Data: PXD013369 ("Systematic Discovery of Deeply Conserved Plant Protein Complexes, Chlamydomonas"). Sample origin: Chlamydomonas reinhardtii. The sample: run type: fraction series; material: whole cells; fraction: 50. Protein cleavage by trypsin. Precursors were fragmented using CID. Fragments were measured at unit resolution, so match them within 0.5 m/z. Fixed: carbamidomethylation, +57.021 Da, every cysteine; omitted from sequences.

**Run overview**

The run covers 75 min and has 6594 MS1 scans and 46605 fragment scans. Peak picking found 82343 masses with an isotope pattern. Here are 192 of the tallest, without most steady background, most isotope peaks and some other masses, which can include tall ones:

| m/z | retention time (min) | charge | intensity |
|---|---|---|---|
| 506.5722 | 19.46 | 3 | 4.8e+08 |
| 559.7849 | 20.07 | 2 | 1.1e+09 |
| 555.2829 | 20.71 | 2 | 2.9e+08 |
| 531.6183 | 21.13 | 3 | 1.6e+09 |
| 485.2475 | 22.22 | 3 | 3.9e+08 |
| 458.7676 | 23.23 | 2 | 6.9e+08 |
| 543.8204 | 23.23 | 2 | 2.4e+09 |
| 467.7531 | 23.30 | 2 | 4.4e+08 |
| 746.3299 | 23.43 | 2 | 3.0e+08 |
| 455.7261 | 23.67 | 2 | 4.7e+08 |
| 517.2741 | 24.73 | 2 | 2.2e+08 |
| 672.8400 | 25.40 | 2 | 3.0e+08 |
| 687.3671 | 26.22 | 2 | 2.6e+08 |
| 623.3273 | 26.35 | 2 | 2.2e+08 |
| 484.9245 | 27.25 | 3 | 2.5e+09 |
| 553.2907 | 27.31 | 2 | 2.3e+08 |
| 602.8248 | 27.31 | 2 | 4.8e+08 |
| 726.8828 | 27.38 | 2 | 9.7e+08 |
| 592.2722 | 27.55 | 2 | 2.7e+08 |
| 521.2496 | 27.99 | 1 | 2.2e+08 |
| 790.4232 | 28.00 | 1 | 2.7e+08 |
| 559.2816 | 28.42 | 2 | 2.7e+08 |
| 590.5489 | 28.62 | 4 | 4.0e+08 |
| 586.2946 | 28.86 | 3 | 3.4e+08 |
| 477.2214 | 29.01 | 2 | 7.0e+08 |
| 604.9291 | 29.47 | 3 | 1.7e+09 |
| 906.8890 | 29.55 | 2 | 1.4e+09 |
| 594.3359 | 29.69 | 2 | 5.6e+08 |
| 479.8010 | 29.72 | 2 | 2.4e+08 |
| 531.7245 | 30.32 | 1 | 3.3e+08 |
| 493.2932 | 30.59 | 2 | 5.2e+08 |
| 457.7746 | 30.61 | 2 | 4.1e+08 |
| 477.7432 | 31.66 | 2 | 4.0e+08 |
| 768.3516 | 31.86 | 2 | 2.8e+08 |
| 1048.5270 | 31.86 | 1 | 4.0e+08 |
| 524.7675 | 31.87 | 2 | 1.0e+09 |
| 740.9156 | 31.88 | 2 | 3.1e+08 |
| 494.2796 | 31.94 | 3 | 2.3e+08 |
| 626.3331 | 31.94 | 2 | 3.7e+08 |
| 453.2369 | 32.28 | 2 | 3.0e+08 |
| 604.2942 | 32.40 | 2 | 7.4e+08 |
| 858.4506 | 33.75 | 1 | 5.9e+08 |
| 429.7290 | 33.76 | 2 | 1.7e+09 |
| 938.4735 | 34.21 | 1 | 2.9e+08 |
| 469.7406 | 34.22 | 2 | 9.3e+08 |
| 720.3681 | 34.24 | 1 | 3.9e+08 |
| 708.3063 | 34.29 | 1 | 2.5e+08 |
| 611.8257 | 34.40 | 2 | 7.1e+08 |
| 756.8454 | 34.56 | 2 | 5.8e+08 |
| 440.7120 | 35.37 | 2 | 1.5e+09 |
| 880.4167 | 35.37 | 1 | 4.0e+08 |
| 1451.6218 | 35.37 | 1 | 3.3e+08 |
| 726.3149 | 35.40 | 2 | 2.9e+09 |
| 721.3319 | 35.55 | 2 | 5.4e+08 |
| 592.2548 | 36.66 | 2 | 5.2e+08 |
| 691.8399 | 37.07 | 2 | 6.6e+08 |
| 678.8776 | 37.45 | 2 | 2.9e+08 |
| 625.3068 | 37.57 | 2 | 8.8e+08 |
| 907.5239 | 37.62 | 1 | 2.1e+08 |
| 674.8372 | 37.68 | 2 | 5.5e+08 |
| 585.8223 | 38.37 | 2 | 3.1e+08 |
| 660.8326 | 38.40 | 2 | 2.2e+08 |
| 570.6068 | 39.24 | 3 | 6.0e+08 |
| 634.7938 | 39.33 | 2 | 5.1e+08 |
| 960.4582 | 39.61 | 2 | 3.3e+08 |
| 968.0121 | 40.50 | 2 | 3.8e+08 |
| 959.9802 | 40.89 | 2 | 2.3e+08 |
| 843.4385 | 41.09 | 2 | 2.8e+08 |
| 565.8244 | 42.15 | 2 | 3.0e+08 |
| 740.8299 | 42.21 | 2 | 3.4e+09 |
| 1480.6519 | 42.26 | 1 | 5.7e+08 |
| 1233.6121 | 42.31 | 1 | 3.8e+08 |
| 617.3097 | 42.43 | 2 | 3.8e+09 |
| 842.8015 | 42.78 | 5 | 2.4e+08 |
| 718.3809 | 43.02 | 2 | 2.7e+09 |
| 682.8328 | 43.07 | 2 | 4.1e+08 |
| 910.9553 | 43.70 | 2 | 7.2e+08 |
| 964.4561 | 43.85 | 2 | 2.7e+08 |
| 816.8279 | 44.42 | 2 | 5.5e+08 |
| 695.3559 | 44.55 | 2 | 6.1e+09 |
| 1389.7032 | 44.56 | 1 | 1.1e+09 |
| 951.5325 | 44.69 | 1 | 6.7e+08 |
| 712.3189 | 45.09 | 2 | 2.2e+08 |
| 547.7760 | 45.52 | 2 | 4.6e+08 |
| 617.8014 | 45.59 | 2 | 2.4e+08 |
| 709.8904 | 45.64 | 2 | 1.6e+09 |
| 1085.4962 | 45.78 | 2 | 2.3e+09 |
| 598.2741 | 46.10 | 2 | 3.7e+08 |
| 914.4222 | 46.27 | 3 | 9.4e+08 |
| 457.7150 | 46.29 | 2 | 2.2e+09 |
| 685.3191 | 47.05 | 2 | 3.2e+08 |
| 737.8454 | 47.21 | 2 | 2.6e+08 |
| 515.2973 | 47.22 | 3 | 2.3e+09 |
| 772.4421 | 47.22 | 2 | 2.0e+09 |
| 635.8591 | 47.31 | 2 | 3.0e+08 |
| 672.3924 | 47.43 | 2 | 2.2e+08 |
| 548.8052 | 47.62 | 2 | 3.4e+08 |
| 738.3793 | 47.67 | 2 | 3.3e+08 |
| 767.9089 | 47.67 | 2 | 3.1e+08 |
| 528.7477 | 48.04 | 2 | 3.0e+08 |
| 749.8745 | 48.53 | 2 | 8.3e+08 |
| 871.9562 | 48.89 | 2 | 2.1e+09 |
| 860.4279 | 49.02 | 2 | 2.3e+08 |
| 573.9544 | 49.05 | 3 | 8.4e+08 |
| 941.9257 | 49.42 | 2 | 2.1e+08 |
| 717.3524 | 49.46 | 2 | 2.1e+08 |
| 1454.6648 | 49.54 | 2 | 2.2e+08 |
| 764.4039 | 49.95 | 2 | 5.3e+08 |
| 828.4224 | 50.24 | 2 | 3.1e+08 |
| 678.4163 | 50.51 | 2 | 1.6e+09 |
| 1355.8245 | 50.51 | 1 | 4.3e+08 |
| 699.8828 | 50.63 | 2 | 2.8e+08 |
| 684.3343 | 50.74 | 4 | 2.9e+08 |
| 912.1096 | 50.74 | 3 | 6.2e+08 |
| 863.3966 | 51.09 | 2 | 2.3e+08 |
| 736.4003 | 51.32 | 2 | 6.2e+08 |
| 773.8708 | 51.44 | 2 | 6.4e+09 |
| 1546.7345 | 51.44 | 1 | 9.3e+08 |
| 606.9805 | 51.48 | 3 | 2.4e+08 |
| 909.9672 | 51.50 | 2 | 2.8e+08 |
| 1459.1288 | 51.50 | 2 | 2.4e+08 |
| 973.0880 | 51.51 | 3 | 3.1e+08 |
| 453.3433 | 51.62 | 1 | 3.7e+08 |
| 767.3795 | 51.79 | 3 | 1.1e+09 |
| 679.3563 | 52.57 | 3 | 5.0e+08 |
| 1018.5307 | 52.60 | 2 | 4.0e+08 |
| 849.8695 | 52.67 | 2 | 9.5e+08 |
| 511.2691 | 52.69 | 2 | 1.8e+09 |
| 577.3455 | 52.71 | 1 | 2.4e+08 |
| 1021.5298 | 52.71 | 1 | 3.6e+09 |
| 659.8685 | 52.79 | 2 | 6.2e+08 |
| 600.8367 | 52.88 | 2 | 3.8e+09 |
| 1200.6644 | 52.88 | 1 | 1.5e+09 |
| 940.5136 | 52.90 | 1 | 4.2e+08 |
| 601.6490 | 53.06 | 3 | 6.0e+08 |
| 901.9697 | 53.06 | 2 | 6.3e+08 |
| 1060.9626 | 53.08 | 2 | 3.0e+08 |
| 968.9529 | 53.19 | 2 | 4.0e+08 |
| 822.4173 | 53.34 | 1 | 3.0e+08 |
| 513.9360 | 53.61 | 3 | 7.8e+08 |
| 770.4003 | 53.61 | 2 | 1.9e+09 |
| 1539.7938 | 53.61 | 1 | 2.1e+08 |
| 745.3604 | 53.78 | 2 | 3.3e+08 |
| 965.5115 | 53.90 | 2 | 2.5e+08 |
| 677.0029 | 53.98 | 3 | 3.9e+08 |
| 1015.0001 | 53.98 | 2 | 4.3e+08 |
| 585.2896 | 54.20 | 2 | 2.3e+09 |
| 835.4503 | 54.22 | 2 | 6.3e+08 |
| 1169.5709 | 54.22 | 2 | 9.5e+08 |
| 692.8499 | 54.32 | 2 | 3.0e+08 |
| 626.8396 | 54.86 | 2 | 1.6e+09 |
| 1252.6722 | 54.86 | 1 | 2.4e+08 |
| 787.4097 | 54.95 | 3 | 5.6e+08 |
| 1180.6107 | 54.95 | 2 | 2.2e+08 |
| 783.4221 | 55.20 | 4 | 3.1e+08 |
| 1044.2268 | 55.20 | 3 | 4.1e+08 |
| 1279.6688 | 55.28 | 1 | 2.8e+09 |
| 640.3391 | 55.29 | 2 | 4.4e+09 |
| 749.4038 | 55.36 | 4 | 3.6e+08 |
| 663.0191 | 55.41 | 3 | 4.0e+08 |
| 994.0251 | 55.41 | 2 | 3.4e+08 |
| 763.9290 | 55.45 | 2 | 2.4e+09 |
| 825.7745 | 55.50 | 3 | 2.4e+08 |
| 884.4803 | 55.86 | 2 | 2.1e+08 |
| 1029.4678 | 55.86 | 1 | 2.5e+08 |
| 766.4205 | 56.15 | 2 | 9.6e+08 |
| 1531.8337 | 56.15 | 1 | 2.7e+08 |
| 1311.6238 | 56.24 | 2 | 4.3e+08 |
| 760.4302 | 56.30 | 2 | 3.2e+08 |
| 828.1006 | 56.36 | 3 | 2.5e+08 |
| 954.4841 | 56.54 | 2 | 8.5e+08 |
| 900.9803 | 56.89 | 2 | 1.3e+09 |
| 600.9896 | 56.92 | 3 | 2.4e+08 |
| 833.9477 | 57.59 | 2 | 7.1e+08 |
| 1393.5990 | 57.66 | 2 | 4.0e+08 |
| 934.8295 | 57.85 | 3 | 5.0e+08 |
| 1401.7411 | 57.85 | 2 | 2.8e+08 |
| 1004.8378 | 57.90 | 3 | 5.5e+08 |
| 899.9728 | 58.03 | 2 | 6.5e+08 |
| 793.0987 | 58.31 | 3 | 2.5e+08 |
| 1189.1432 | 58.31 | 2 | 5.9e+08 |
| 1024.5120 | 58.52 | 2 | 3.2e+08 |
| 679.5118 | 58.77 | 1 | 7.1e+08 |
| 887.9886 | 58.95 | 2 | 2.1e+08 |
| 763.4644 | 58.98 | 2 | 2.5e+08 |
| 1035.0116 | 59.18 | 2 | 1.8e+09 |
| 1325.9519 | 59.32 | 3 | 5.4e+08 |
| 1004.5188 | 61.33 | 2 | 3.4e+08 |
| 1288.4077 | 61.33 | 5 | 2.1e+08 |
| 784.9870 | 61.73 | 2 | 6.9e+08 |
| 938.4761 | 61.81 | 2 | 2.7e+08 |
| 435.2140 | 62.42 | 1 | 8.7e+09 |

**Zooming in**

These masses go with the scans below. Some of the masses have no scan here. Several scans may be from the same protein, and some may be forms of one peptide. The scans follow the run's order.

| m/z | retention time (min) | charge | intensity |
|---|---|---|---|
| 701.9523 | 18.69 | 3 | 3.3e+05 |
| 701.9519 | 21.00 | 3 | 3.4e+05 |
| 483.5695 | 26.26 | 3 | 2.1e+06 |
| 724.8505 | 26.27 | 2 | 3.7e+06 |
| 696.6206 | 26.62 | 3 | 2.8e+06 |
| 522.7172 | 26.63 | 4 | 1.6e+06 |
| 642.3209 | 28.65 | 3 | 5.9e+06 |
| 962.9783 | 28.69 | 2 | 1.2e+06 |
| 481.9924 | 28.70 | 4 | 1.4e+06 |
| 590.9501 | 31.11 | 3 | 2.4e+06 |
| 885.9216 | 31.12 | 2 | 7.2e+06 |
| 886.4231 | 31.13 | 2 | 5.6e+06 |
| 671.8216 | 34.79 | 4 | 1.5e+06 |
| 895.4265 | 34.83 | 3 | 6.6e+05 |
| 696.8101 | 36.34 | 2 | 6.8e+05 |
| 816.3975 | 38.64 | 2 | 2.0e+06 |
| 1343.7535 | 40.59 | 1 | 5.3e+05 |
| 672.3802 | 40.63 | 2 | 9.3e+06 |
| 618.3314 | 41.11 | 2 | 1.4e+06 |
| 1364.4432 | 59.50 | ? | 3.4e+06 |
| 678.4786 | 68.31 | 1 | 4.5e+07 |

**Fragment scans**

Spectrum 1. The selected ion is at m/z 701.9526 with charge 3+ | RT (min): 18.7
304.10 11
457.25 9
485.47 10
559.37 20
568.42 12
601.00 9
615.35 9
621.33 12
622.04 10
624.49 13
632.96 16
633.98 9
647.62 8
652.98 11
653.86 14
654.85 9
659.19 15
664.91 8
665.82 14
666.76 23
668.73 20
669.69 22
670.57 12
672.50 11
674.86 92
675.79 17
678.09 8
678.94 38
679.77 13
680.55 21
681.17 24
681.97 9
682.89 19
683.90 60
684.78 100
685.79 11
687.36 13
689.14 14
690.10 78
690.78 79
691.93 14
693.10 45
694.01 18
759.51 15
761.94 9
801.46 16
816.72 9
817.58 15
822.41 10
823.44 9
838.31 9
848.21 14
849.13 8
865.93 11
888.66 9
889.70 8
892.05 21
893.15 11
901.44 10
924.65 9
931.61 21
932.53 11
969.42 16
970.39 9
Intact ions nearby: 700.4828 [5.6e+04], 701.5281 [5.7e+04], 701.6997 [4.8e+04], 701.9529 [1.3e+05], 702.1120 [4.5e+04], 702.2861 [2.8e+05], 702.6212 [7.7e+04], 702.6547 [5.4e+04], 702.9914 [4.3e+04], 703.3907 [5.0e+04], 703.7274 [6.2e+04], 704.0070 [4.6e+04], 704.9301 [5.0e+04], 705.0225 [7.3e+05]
Ion assignments: y2 +ER (304.10); y5 +EME (693.10); y6 +E (822.41); y7 +M[+15.9949] (969.42); y12++ (801.46); y13++ +E (865.93); y14++ +M (931.61); b9++ (568.42); y5 13C (694.01); y7 13C (970.39)
Call: ELMEHHQTEM[+15.9949]EEMEER (0.60); alternatively ELMEHHQTEMEEM[+15.9949]EER (0.30)
These differ only in where the modification sits.
Protein: C2 NT-type domain-containing protein (CHLRE_09g392655v5, A0A2K3DEA8)

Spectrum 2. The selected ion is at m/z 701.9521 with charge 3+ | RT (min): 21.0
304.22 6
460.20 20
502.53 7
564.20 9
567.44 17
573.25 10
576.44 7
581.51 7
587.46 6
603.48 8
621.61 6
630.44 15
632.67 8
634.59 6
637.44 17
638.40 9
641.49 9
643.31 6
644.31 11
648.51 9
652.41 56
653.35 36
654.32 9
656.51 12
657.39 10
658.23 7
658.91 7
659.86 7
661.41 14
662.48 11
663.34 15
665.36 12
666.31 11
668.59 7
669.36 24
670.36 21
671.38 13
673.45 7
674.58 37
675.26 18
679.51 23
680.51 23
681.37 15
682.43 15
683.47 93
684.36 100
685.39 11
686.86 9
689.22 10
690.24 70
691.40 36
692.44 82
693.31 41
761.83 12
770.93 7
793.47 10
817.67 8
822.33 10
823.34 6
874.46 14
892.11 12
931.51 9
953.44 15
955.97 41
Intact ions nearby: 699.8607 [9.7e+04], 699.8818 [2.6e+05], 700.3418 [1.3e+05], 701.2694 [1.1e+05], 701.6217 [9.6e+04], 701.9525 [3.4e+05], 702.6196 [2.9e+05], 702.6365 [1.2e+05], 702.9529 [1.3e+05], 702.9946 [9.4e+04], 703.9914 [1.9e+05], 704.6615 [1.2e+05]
Ion assignments: y2 +ER (304.22); y4 +ME (564.20); y6 +EE (822.33); y7 +M (953.44); y10++ +QTE (656.51); y14++ (931.51); b9++ (576.44); b12++ +MEE (770.93); y5-H2O (675.26); b9-H2O++ (567.44); y12++ or b6 (793.47); y6 13C (823.34)
Call: ELM[+15.9949]EHHQTEMEEMEER (0.95)
Protein: C2 NT-type domain-containing protein (CHLRE_09g392655v5, A0A2K3DEA8)

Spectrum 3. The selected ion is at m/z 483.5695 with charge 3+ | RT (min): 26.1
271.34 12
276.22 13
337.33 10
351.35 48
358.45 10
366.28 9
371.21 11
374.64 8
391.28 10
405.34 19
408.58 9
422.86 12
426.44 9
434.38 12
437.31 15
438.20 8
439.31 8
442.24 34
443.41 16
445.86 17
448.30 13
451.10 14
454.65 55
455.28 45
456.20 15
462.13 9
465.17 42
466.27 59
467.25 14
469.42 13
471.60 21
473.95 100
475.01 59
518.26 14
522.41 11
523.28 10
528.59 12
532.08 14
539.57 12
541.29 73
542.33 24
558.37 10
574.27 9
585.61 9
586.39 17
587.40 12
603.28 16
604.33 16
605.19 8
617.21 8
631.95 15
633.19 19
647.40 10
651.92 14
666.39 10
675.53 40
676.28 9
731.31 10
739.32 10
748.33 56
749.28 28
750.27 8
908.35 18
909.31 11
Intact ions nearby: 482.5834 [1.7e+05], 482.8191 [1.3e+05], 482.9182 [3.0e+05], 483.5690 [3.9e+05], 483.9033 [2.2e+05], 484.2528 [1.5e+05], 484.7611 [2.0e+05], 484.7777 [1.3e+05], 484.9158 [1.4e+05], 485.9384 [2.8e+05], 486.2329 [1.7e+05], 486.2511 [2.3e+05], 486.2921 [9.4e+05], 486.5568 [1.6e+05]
Ion assignments: y2 +EK (276.22); y4 +LE (518.26); y5 +D (633.19); y6 +D (748.33); y6++ (374.64); y7 +C (908.35); y7++ (454.65); y10++ +EAV (604.33); b3 +KLE (371.21); b4 +A (442.24); b5 +V (541.29); b5++ (271.34); b6++ +C (351.35); b8++ +DD (466.27); b11++ or y11-H2O++ (651.92); b5 13C (542.33); y6 13C (749.28); y7 13C (909.31)
Call: KLEAVCDDLEEK (0.99)
Protein: C2 NT-type domain-containing protein (CHLRE_09g392655v5, A0A2K3DEA8)

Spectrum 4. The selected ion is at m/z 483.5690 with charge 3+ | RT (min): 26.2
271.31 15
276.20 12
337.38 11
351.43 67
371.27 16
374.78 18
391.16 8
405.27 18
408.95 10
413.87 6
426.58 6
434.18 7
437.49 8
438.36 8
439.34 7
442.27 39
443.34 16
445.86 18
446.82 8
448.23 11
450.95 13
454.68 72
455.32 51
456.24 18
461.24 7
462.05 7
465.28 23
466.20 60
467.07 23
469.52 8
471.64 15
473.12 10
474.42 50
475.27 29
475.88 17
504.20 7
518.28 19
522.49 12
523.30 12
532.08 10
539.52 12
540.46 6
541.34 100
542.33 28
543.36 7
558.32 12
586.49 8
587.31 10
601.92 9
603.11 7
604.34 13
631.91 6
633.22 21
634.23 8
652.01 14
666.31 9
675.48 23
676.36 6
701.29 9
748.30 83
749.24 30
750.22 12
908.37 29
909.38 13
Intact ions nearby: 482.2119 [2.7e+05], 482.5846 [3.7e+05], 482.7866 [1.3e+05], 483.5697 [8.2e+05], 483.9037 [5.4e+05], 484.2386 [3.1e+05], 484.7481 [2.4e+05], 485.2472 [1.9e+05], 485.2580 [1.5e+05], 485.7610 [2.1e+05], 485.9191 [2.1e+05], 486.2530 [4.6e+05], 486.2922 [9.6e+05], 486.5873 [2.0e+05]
The same precursor as scan 3 and at about the same time. The peaks in common include that scan's y2, y4, y5, y6, y6++, y7, y7++ and y10++.
Ion assignments: y2 +EK (276.20); y3 +E (405.27); y4 +L (518.28); y5 +D (633.22); y6 +D (748.30); y6++ (374.78); y7 +C (908.37); y7++ (454.68); y8++ +V (504.20); y10++ +EA (604.34); b3 +KLE (371.27); b4 +A (442.27); b5 +V (541.34); b5++ (271.31); b6 +C (701.29); b6++ (351.43); b7++ +D (408.95); b8++ +D (466.20); b10++ +LE (587.31); b11++ or y11-H2O++ (652.01); b4 13C (443.34); b5 13C (542.33); y5 13C (634.23); y6 13C (749.24); y7 13C (909.38)
Call: KLEAVCDDLEEK (0.99)
Protein: C2 NT-type domain-containing protein (CHLRE_09g392655v5, A0A2K3DEA8)

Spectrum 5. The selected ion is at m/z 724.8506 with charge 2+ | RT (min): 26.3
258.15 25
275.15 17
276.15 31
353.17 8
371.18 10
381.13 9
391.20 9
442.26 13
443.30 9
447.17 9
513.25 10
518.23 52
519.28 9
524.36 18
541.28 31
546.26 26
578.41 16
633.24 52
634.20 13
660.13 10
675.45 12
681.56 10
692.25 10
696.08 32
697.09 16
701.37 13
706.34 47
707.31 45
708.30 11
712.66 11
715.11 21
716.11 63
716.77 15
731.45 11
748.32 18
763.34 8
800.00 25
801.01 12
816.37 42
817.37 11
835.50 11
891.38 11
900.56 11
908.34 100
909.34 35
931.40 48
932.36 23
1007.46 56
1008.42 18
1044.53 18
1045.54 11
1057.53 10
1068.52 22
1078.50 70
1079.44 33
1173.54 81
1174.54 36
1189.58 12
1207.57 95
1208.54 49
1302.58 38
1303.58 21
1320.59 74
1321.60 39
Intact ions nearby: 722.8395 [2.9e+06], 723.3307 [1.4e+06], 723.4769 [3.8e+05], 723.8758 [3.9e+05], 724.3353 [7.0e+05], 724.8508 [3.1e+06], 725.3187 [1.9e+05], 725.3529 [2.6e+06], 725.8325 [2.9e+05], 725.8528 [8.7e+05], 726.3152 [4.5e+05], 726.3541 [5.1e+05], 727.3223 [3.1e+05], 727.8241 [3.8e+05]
Same neutral mass as scan 3, in a different charge state and at about the same time. The peaks in common include scan 3's b3, b4, b5, y2, y4, y5, y6 and y7.
Ion assignments: y2 +EK (276.15); y4 +LE (518.23); y5 +D (633.24); y6 +D (748.32); y7 +C (908.34); y8 +V (1007.46); y9 +A (1078.50); y10 +E (1207.57); y11 +L (1320.59); b3 +KLE (371.18); b4 +A (442.26); b5 +V (541.28); b6 +C (701.37); b7 +D (816.37); b8 +D (931.40); b9 +L (1044.53); b10 +E (1173.54); b11 +E (1302.58); y2-H2O (258.15); b3-H2O (353.17); b5-NH3 (524.36); a5 (513.25); parent-H2O++ (716.11); y4 13C (519.28); y5 13C (634.20); b7 13C (817.37); y7 13C (909.34); b8 13C (932.36); y8 13C (1008.42); b9 13C (1045.54); y9 13C (1079.44); b10 13C (1174.54); y10 13C (1208.54); y11 13C (1321.60)
Call: KLEAVCDDLEEK (0.99)
Protein: C2 NT-type domain-containing protein (CHLRE_09g392655v5, A0A2K3DEA8)

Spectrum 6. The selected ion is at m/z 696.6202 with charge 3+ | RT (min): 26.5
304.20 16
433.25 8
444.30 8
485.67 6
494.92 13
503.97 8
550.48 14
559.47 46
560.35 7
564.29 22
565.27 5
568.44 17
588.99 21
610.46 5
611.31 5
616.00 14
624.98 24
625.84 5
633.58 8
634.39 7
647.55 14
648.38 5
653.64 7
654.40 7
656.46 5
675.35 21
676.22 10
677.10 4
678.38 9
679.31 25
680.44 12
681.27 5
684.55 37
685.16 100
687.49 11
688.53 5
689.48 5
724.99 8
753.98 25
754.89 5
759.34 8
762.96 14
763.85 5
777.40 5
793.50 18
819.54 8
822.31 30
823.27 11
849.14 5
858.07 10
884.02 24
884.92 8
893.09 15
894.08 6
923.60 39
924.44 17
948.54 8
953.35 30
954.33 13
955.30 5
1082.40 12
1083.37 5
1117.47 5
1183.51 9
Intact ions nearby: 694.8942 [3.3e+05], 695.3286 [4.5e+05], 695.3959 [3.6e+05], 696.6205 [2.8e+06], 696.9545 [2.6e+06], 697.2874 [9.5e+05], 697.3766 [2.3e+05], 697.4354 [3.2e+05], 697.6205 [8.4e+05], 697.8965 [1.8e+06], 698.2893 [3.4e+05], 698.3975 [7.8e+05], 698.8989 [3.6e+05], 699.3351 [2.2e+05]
Relative to scan 2, the neutral mass is about 16.00 Da lighter. Shared peaks include that scan's y2, y4, y6, y7 and y10++. Moved by the same mass, divided by the ion's charge: scan 2's b9++ to 568.44, b12++ to 762.96, y14++ to 923.60.
Ion assignments: y2 +ER (304.20); y3 +E (433.25); y4 +M (564.29); y6 +EE (822.31); y7 +M (953.35); y8 +E (1082.40); y9 +T (1183.51); y10++ +Q (656.46); y11++ +H (724.99); y12++ +H (793.50); y13++ +E (858.07); y14++ +M (923.60); y14+++ (616.00); b6 (777.40); b8++ +QT (503.97); b9++ +E (568.44); b12++ +MEE (762.96); b14++ +ME (893.09); y5-H2O (675.35); b6-H2O (759.34); b8-H2O++ (494.92); b9-H2O (1117.47); b9-H2O++ (559.47); b10-H2O++ (624.98); b12-H2O++ (753.98); b14-H2O++ (884.02); b15-H2O++ (948.54); y4 13C (565.27); y6 13C (823.27); y7 13C (954.33); y8 13C (1083.37)
Call: ELMEHHQTEMEEMEER (0.99)
Protein: C2 NT-type domain-containing protein (CHLRE_09g392655v5, A0A2K3DEA8)

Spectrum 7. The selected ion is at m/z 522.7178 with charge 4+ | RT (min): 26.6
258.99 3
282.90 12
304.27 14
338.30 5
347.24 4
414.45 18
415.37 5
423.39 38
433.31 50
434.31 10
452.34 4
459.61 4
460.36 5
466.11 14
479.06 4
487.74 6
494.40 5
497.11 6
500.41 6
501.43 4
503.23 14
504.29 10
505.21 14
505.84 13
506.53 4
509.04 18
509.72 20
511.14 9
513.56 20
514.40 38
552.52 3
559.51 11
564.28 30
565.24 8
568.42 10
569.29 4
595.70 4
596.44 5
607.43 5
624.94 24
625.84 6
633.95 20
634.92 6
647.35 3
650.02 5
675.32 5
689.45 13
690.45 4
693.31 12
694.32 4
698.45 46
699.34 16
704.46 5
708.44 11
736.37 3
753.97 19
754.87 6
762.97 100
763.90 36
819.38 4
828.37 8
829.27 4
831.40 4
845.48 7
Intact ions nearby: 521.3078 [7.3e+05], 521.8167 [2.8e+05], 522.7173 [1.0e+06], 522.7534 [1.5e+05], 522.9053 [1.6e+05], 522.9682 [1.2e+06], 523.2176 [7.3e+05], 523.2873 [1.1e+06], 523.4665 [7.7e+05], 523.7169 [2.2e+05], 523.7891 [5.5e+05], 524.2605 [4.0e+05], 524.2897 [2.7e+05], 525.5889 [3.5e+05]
Same neutral mass as scan 6, in a different charge state and at about the same time. The peaks in common include scan 6's b9++, b12++, y2, y3 and y4.
Ion assignments: y2 +ER (304.27); y3 +E (433.31); y4 +M (564.28); y4++ (282.90); y5 +E (693.31); b4 (503.23); b9++ (568.42); b10++ +M (633.95); b11++ +E (698.45); b11+++ (466.11); b12++ +E (762.97); b12+++ (509.04); b13++ +M (828.37); y5-H2O (675.32); b9-H2O++ (559.51); b10-H2O++ (624.94); b11-H2O++ (689.45); b12-H2O++ (753.97); y3 13C (434.31); y4 13C (565.24); y5 13C (694.32)
Call: ELMEHHQTEMEEMEER (0.90)
Protein: C2 NT-type domain-containing protein (CHLRE_09g392655v5, A0A2K3DEA8)

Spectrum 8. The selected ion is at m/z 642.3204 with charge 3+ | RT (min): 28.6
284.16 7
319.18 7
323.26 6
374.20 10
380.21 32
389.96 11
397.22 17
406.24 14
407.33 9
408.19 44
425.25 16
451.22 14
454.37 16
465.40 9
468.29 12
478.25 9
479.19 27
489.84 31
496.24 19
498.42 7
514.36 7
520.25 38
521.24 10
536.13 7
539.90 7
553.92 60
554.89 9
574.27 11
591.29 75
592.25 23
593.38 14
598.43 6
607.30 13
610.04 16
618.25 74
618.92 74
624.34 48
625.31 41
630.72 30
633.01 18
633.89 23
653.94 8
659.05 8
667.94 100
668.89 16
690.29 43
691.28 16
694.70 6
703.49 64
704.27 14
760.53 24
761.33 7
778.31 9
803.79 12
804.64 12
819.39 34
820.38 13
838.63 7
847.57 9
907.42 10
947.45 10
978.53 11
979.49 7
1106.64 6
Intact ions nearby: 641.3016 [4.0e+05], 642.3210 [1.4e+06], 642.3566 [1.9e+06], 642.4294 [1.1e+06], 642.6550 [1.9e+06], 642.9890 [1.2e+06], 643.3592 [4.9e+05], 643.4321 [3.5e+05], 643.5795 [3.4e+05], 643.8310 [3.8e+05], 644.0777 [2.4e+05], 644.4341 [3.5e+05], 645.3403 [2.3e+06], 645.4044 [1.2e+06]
Ion assignments: y3 +SGR (319.18); y4 +S (406.24); y5 +N (520.25); y6 +A (591.29); y7 +V (690.29); y8 +E (819.39); y9 +Q (947.45); b4 (536.13); b6 +LE (778.31); b6++ (389.96); b7 +E (907.42); b7++ (454.37); b8 +A (978.53); b8++ (489.84); b9 +Q (1106.64); b9++ (553.92); b10++ +E (618.25); b11++ +V (667.94); b12++ +A (703.49); b14++ +NS (803.79); b15++ +S (847.57); y9-H2O++ (465.40); b11-H2O++ (659.05); b15-H2O++ (838.63); y11++ or y6-NH3 (574.27); y5 13C (521.24); y6 13C (592.25); y7 13C (691.28); y8 13C (820.38); b8 13C (979.49)
Call: HRLELEEAQEVANSSGR (0.99)
Protein: C2 NT-type domain-containing protein (CHLRE_09g392655v5, A0A2K3DEA8)

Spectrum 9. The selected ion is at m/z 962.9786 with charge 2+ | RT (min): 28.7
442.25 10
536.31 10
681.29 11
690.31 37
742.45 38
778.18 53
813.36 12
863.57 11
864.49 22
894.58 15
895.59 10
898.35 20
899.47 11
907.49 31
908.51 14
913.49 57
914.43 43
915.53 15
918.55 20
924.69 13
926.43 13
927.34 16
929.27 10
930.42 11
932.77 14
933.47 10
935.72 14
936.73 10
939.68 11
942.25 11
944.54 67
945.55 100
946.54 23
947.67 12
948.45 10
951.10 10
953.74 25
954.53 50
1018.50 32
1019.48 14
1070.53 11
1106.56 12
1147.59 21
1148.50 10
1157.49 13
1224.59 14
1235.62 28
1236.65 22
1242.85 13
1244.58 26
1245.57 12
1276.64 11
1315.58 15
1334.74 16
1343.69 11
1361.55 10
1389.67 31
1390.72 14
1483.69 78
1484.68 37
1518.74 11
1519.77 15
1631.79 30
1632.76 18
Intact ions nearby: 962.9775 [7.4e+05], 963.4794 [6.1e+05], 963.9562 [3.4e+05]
The same neutral mass as scan 8, at another charge and at about the same time. Shared peaks include scan 8's b4, b7, b9 and y7.
Ion assignments: y7 (690.31); y10 +AQE (1018.50); y11 +E (1147.59); y12 +E (1276.64); y13 +L (1389.67); y14 +E (1518.74); y15 +L (1631.79); y16++ +R (894.58); b4 (536.31); b7 +LEE (907.49); b9 +AQ (1106.56); b10 +E (1235.62); b11 +V (1334.74); b13 +AN (1519.77); y9-NH3 (930.42); b7 13C (908.51); y10 13C (1019.48); y11 13C (1148.50); b10 13C (1236.65); y13 13C (1390.72); y15 13C (1632.76)
Call: HRLELEEAQEVANSSGR (0.99)
Protein: C2 NT-type domain-containing protein (CHLRE_09g392655v5, A0A2K3DEA8)

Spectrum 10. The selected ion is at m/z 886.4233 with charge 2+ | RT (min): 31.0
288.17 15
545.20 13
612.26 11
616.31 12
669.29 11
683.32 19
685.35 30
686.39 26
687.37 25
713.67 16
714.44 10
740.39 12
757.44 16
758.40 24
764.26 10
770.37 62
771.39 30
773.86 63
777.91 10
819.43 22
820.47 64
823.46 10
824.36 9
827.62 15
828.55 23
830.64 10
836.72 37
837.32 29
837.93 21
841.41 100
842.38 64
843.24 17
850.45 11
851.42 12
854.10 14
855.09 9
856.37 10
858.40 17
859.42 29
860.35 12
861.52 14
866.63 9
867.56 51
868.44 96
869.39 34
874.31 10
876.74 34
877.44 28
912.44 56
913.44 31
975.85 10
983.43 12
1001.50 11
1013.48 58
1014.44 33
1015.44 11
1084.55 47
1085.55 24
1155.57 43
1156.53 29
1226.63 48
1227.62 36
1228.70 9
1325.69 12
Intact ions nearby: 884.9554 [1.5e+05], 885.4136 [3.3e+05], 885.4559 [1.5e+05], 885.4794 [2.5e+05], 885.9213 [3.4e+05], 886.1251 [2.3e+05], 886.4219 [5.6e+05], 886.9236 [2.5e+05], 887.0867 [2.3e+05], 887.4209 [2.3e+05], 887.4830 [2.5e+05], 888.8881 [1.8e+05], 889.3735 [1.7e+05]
Ion assignments: y5 (612.26); y6 +A (683.32); y7 +S (770.37); y8 +A (841.41); y9 +A (912.44); y10 +T (1013.48); y11 +A (1084.55); y12 +A (1155.57); y13 +A (1226.63); y14 +V (1325.69); y17++ +SAA (777.91); y18++ +T (828.55); b6 (545.20); b7 +A (616.31); b8 +A (687.37); b9 +A (758.40); b10 +T (859.42); b12 +AA (1001.50); b8-H2O (669.29); b9-H2O (740.39); b12-H2O (983.43); parent-H2O++ (876.74); y7 13C (771.39); y8 13C (842.38); b10 13C (860.35); y9 13C (913.44); y10 13C (1014.44); y11 13C (1085.55); y12 13C (1156.53); y13 13C (1227.62)
Call: DTSAAVAAATAASANDAHR as its M+1 isotope (0.99)
Protein: C2 NT-type domain-containing protein (CHLRE_09g392655v5, A0A2K3DEA8)

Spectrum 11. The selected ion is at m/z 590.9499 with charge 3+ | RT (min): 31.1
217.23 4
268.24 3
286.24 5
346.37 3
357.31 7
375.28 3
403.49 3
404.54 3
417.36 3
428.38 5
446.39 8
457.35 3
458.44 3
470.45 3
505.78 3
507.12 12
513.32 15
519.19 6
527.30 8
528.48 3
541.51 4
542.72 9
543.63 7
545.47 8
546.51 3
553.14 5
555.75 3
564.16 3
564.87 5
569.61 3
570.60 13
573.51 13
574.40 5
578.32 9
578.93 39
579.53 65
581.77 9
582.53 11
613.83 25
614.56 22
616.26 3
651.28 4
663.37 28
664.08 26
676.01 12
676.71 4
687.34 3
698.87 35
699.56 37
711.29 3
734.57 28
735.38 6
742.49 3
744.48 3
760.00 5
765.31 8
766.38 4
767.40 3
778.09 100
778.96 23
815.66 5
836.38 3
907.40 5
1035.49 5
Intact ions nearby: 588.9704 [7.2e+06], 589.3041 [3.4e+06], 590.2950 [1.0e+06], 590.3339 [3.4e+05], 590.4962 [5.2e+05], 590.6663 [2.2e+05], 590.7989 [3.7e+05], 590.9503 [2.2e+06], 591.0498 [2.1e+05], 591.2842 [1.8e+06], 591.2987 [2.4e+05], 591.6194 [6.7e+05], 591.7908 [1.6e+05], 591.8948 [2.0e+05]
Ion assignments: y10++ (507.12); y11++ +A (542.72); y12++ +A (578.32); y13++ +A (613.83); y14++ +V (663.37); y15++ +A (698.87); y16++ +A (734.57); y17++ +S (778.09); b2 +DT (217.23); b4 +SA (375.28); b7 +AVA (616.26); b8 +A (687.34); b6-H2O (527.30); b6-H2O 13C (528.48)
Call: DTSAAVAAATAASANDAHR (0.90)
Protein: C2 NT-type domain-containing protein (CHLRE_09g392655v5, A0A2K3DEA8)

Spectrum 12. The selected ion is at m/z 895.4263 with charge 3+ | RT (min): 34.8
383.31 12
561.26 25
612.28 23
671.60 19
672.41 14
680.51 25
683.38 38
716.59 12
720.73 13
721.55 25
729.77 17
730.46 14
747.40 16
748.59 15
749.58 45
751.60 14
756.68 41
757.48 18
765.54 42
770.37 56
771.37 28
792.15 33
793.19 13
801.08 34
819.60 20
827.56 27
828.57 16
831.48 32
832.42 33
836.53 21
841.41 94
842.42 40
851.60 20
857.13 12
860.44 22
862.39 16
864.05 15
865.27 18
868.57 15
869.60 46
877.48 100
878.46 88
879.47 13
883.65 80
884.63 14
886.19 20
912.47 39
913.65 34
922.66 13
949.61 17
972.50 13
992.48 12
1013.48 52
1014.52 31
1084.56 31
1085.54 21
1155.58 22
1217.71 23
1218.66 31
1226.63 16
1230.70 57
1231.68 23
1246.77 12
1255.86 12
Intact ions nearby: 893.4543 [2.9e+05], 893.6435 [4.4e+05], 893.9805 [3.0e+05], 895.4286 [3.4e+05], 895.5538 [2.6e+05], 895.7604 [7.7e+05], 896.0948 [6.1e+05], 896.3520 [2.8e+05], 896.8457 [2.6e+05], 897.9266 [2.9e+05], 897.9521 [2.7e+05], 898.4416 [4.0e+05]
Ion assignments: y3 +AHR (383.31); y5 +ND (612.28); y6 +A (683.38); y7 +S (770.37); y8 +A (841.41); y9 +A (912.47); y10 +T (1013.48); y11 +A (1084.56); y12 +A (1155.58); y13 +A (1226.63); y19++ (886.19); b11 (1217.71); b13++ +AA (680.51); b15++ +VA (765.54); b16++ +A (801.08); b17++ +A (836.53); b19++ +TA (922.66); b26++ (1255.86); y18-H2O++ (819.60); b17-H2O++ (827.56); b21-H2O++ (992.48); b26-H2O++ (1246.77); y7 13C (771.37); y8 13C (842.42); y10 13C (1014.52); y11 13C (1085.54)
Call: QLEDASNRDTSAAVAAATAASANDAHR (0.99)
Protein: C2 NT-type domain-containing protein (CHLRE_09g392655v5, A0A2K3DEA8)

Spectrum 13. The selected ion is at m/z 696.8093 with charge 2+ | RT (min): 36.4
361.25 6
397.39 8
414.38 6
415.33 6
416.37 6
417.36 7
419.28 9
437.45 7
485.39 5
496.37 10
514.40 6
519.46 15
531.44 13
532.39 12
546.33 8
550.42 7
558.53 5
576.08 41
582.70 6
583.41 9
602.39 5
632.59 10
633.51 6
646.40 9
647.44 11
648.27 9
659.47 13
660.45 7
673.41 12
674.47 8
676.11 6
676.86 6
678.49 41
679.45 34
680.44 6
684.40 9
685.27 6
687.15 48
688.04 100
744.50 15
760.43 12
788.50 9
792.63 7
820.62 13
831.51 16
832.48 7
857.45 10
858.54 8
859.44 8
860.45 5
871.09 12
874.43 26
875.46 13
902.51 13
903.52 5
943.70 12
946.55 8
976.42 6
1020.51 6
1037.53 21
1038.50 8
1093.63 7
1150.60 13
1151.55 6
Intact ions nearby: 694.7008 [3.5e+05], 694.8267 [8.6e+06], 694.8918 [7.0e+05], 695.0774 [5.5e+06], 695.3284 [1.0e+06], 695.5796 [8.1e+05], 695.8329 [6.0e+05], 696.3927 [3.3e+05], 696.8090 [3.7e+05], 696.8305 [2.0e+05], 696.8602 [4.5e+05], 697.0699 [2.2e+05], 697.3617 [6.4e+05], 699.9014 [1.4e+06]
Ion assignments: y3 +ELR (417.36); y4 +E (546.33); y5 +L (659.47); y6 +E (788.50); b4 (419.28); b9 (976.42); parent-H2O++ (688.04); y5 13C (660.45)
Call: SSEDDAELEELR (0.90)
Protein: C2 NT-type domain-containing protein (CHLRE_09g392655v5, A0A2K3DEA8)

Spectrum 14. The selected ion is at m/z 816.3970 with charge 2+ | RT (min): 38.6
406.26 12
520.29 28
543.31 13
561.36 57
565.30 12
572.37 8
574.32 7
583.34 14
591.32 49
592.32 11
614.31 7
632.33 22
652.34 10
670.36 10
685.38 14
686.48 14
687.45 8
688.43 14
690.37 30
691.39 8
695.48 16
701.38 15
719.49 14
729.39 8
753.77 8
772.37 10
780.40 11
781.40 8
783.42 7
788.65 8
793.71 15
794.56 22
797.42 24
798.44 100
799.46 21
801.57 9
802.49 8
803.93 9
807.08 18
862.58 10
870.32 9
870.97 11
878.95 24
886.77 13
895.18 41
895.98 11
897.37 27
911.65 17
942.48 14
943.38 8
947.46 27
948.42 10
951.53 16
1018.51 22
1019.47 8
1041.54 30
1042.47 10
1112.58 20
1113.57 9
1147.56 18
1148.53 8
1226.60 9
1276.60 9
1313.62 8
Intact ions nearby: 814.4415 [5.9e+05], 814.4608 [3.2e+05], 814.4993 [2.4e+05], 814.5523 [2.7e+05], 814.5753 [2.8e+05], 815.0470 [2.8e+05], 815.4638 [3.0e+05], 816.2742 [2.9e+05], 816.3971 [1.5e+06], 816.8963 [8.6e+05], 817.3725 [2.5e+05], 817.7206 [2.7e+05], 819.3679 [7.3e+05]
Relative to scan 8, this peptide measures about 293.16 Da lighter. Recurring here: that scan's y4, y5, y6, y7 and y9. Moved by the same mass: that scan's b7 to 614.31 (b5 here), b8 to 685.38 (b6 here).
Ion assignments: y4 (406.26); y5 +N (520.29); y6 +A (591.32); y7 +V (690.37); y9 +QE (947.46); y10 +A (1018.51); y11 +E (1147.56); y12 +E (1276.60); y13++ +L (695.48); b5 (614.31); b6 +A (685.38); b8 +QE (942.48); b9 +V (1041.54); b10 +A (1112.58); b11 +N (1226.60); b12 +S (1313.62); y6 13C (592.32); y7 13C (691.39); b8 13C (943.38); y9 13C (948.42); y10 13C (1019.47); b9 13C (1042.47); b10 13C (1113.57); y11 13C (1148.53)
Call: LELEEAQEVANSSGR (0.99)
Protein: C2 NT-type domain-containing protein (CHLRE_09g392655v5, A0A2K3DEA8)

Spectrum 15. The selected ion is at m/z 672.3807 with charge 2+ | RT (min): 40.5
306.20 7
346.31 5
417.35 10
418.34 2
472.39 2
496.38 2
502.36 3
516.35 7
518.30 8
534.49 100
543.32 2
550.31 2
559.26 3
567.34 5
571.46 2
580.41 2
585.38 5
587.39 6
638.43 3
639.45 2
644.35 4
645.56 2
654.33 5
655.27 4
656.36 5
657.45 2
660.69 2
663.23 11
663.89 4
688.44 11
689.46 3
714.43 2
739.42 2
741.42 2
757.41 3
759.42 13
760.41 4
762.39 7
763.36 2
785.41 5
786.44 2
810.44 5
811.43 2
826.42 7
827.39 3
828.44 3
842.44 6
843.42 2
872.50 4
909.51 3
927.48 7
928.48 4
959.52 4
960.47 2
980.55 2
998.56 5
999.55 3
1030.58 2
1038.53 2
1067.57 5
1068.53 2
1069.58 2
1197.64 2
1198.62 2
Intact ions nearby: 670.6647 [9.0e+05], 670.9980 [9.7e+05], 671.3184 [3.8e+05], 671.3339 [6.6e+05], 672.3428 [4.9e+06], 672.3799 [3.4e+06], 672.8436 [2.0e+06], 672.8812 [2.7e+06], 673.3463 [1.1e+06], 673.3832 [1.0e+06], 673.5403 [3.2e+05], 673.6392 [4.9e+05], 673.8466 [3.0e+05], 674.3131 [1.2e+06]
Ion assignments: y3 +AQK (346.31); y4 +A (417.35); y5 +V (516.35); y6 +A (587.39); y7 +T (688.44); y8 +A (759.42); y9 +L (872.50); y10 +S (959.52); y11 +A (1030.58); b6 (585.38); b7 +A (656.36); b8 +T (757.41); b9 +A (828.44); b10 +V (927.48); b11 +A (998.56); b13 +AQ (1197.64); b6-H2O (567.34); b7-H2O (638.43); b8-H2O (739.42); b9-H2O (810.44); b10-H2O (909.51); b11-H2O (980.55); parent-H2O++ (663.23); y4 13C (418.34); b7 13C (657.45); y7 13C (689.46); y8 13C (760.41); b9-H2O 13C (811.43); b10 13C (928.48); y10 13C (960.47); b11 13C (999.55); b13 13C (1198.62)
Call: ALEASLATAVAAQK (0.99)
Protein: C2 NT-type domain-containing protein (CHLRE_09g392655v5, A0A2K3DEA8)

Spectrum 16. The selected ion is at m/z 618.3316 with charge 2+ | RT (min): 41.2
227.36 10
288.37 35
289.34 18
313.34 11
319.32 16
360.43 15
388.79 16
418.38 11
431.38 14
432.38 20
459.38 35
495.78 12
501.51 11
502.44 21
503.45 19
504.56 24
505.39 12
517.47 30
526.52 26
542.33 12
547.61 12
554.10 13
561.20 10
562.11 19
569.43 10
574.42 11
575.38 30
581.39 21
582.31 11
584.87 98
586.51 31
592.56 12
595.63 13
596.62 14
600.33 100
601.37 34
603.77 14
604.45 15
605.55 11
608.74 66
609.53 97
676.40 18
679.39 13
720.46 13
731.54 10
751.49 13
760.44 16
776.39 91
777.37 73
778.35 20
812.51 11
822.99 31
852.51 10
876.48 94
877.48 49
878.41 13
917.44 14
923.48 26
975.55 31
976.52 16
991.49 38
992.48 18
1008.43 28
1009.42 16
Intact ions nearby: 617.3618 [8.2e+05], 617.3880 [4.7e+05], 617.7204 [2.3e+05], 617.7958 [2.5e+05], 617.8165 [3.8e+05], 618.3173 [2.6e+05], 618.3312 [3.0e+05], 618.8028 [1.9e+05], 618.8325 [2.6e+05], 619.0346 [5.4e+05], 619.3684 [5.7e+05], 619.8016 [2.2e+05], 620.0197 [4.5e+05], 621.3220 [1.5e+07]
Ion assignments: y3 +ATK (319.32); y4 +V (418.38); y7 +SLL (731.54); y9 +DE (975.55); b8 (917.44); parent-H2O++ (609.53); y9 13C (976.52)
Call: M[+15.9949]IDESLLVATK (0.90)
Protein: C2 NT-type domain-containing protein (CHLRE_09g392655v5, A0A2K3DEA8)

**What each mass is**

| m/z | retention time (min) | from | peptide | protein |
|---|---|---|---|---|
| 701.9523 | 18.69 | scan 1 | ELMEHHQTEM[+15.9949]EEMEER (site uncertain) | C2 NT-type domain-containing protein (A0A2K3DEA8) |
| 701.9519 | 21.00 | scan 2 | ELM[+15.9949]EHHQTEMEEMEER | C2 NT-type domain-containing protein (A0A2K3DEA8) |
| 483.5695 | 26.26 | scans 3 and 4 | KLEAVCDDLEEK | C2 NT-type domain-containing protein (A0A2K3DEA8) |
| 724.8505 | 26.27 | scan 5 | KLEAVCDDLEEK | C2 NT-type domain-containing protein (A0A2K3DEA8) |
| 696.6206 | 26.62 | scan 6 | ELMEHHQTEMEEMEER | C2 NT-type domain-containing protein (A0A2K3DEA8) |
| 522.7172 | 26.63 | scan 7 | ELMEHHQTEMEEMEER | C2 NT-type domain-containing protein (A0A2K3DEA8) |
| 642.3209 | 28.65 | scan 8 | HRLELEEAQEVANSSGR | C2 NT-type domain-containing protein (A0A2K3DEA8) |
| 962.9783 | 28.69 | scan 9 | HRLELEEAQEVANSSGR | C2 NT-type domain-containing protein (A0A2K3DEA8) |
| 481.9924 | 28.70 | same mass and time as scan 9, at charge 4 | HRLELEEAQEVANSSGR | C2 NT-type domain-containing protein (A0A2K3DEA8) |
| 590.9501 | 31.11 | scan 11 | DTSAAVAAATAASANDAHR | C2 NT-type domain-containing protein (A0A2K3DEA8) |
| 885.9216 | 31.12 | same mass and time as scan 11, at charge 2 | DTSAAVAAATAASANDAHR | C2 NT-type domain-containing protein (A0A2K3DEA8) |
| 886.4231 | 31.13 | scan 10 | DTSAAVAAATAASANDAHR as its M+1 isotope | C2 NT-type domain-containing protein (A0A2K3DEA8) |
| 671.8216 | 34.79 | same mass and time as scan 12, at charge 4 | QLEDASNRDTSAAVAAATAASANDAHR | C2 NT-type domain-containing protein (A0A2K3DEA8) |
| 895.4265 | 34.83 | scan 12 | QLEDASNRDTSAAVAAATAASANDAHR | C2 NT-type domain-containing protein (A0A2K3DEA8) |
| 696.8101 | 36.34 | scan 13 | SSEDDAELEELR | C2 NT-type domain-containing protein (A0A2K3DEA8) |
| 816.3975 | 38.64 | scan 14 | LELEEAQEVANSSGR | C2 NT-type domain-containing protein (A0A2K3DEA8) |
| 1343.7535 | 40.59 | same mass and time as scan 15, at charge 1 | ALEASLATAVAAQK | C2 NT-type domain-containing protein (A0A2K3DEA8) |
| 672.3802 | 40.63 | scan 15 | ALEASLATAVAAQK | C2 NT-type domain-containing protein (A0A2K3DEA8) |
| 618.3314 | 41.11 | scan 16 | M[+15.9949]IDESLLVATK | C2 NT-type domain-containing protein (A0A2K3DEA8) |
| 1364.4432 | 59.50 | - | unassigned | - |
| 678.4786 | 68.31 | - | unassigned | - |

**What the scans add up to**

- Scans 1, 2, 3, 4, 5, 6, 7, 8, 9, 10, 11, 12, 13, 14, 15 and 16: 9 peptides of C2 NT-type domain-containing protein (CHLRE_09g392655v5, A0A2K3DEA8). These scans cover residues 606-638, 693-703, 721-759, 1902-1913 and 1937-1950 of its 2172 residues.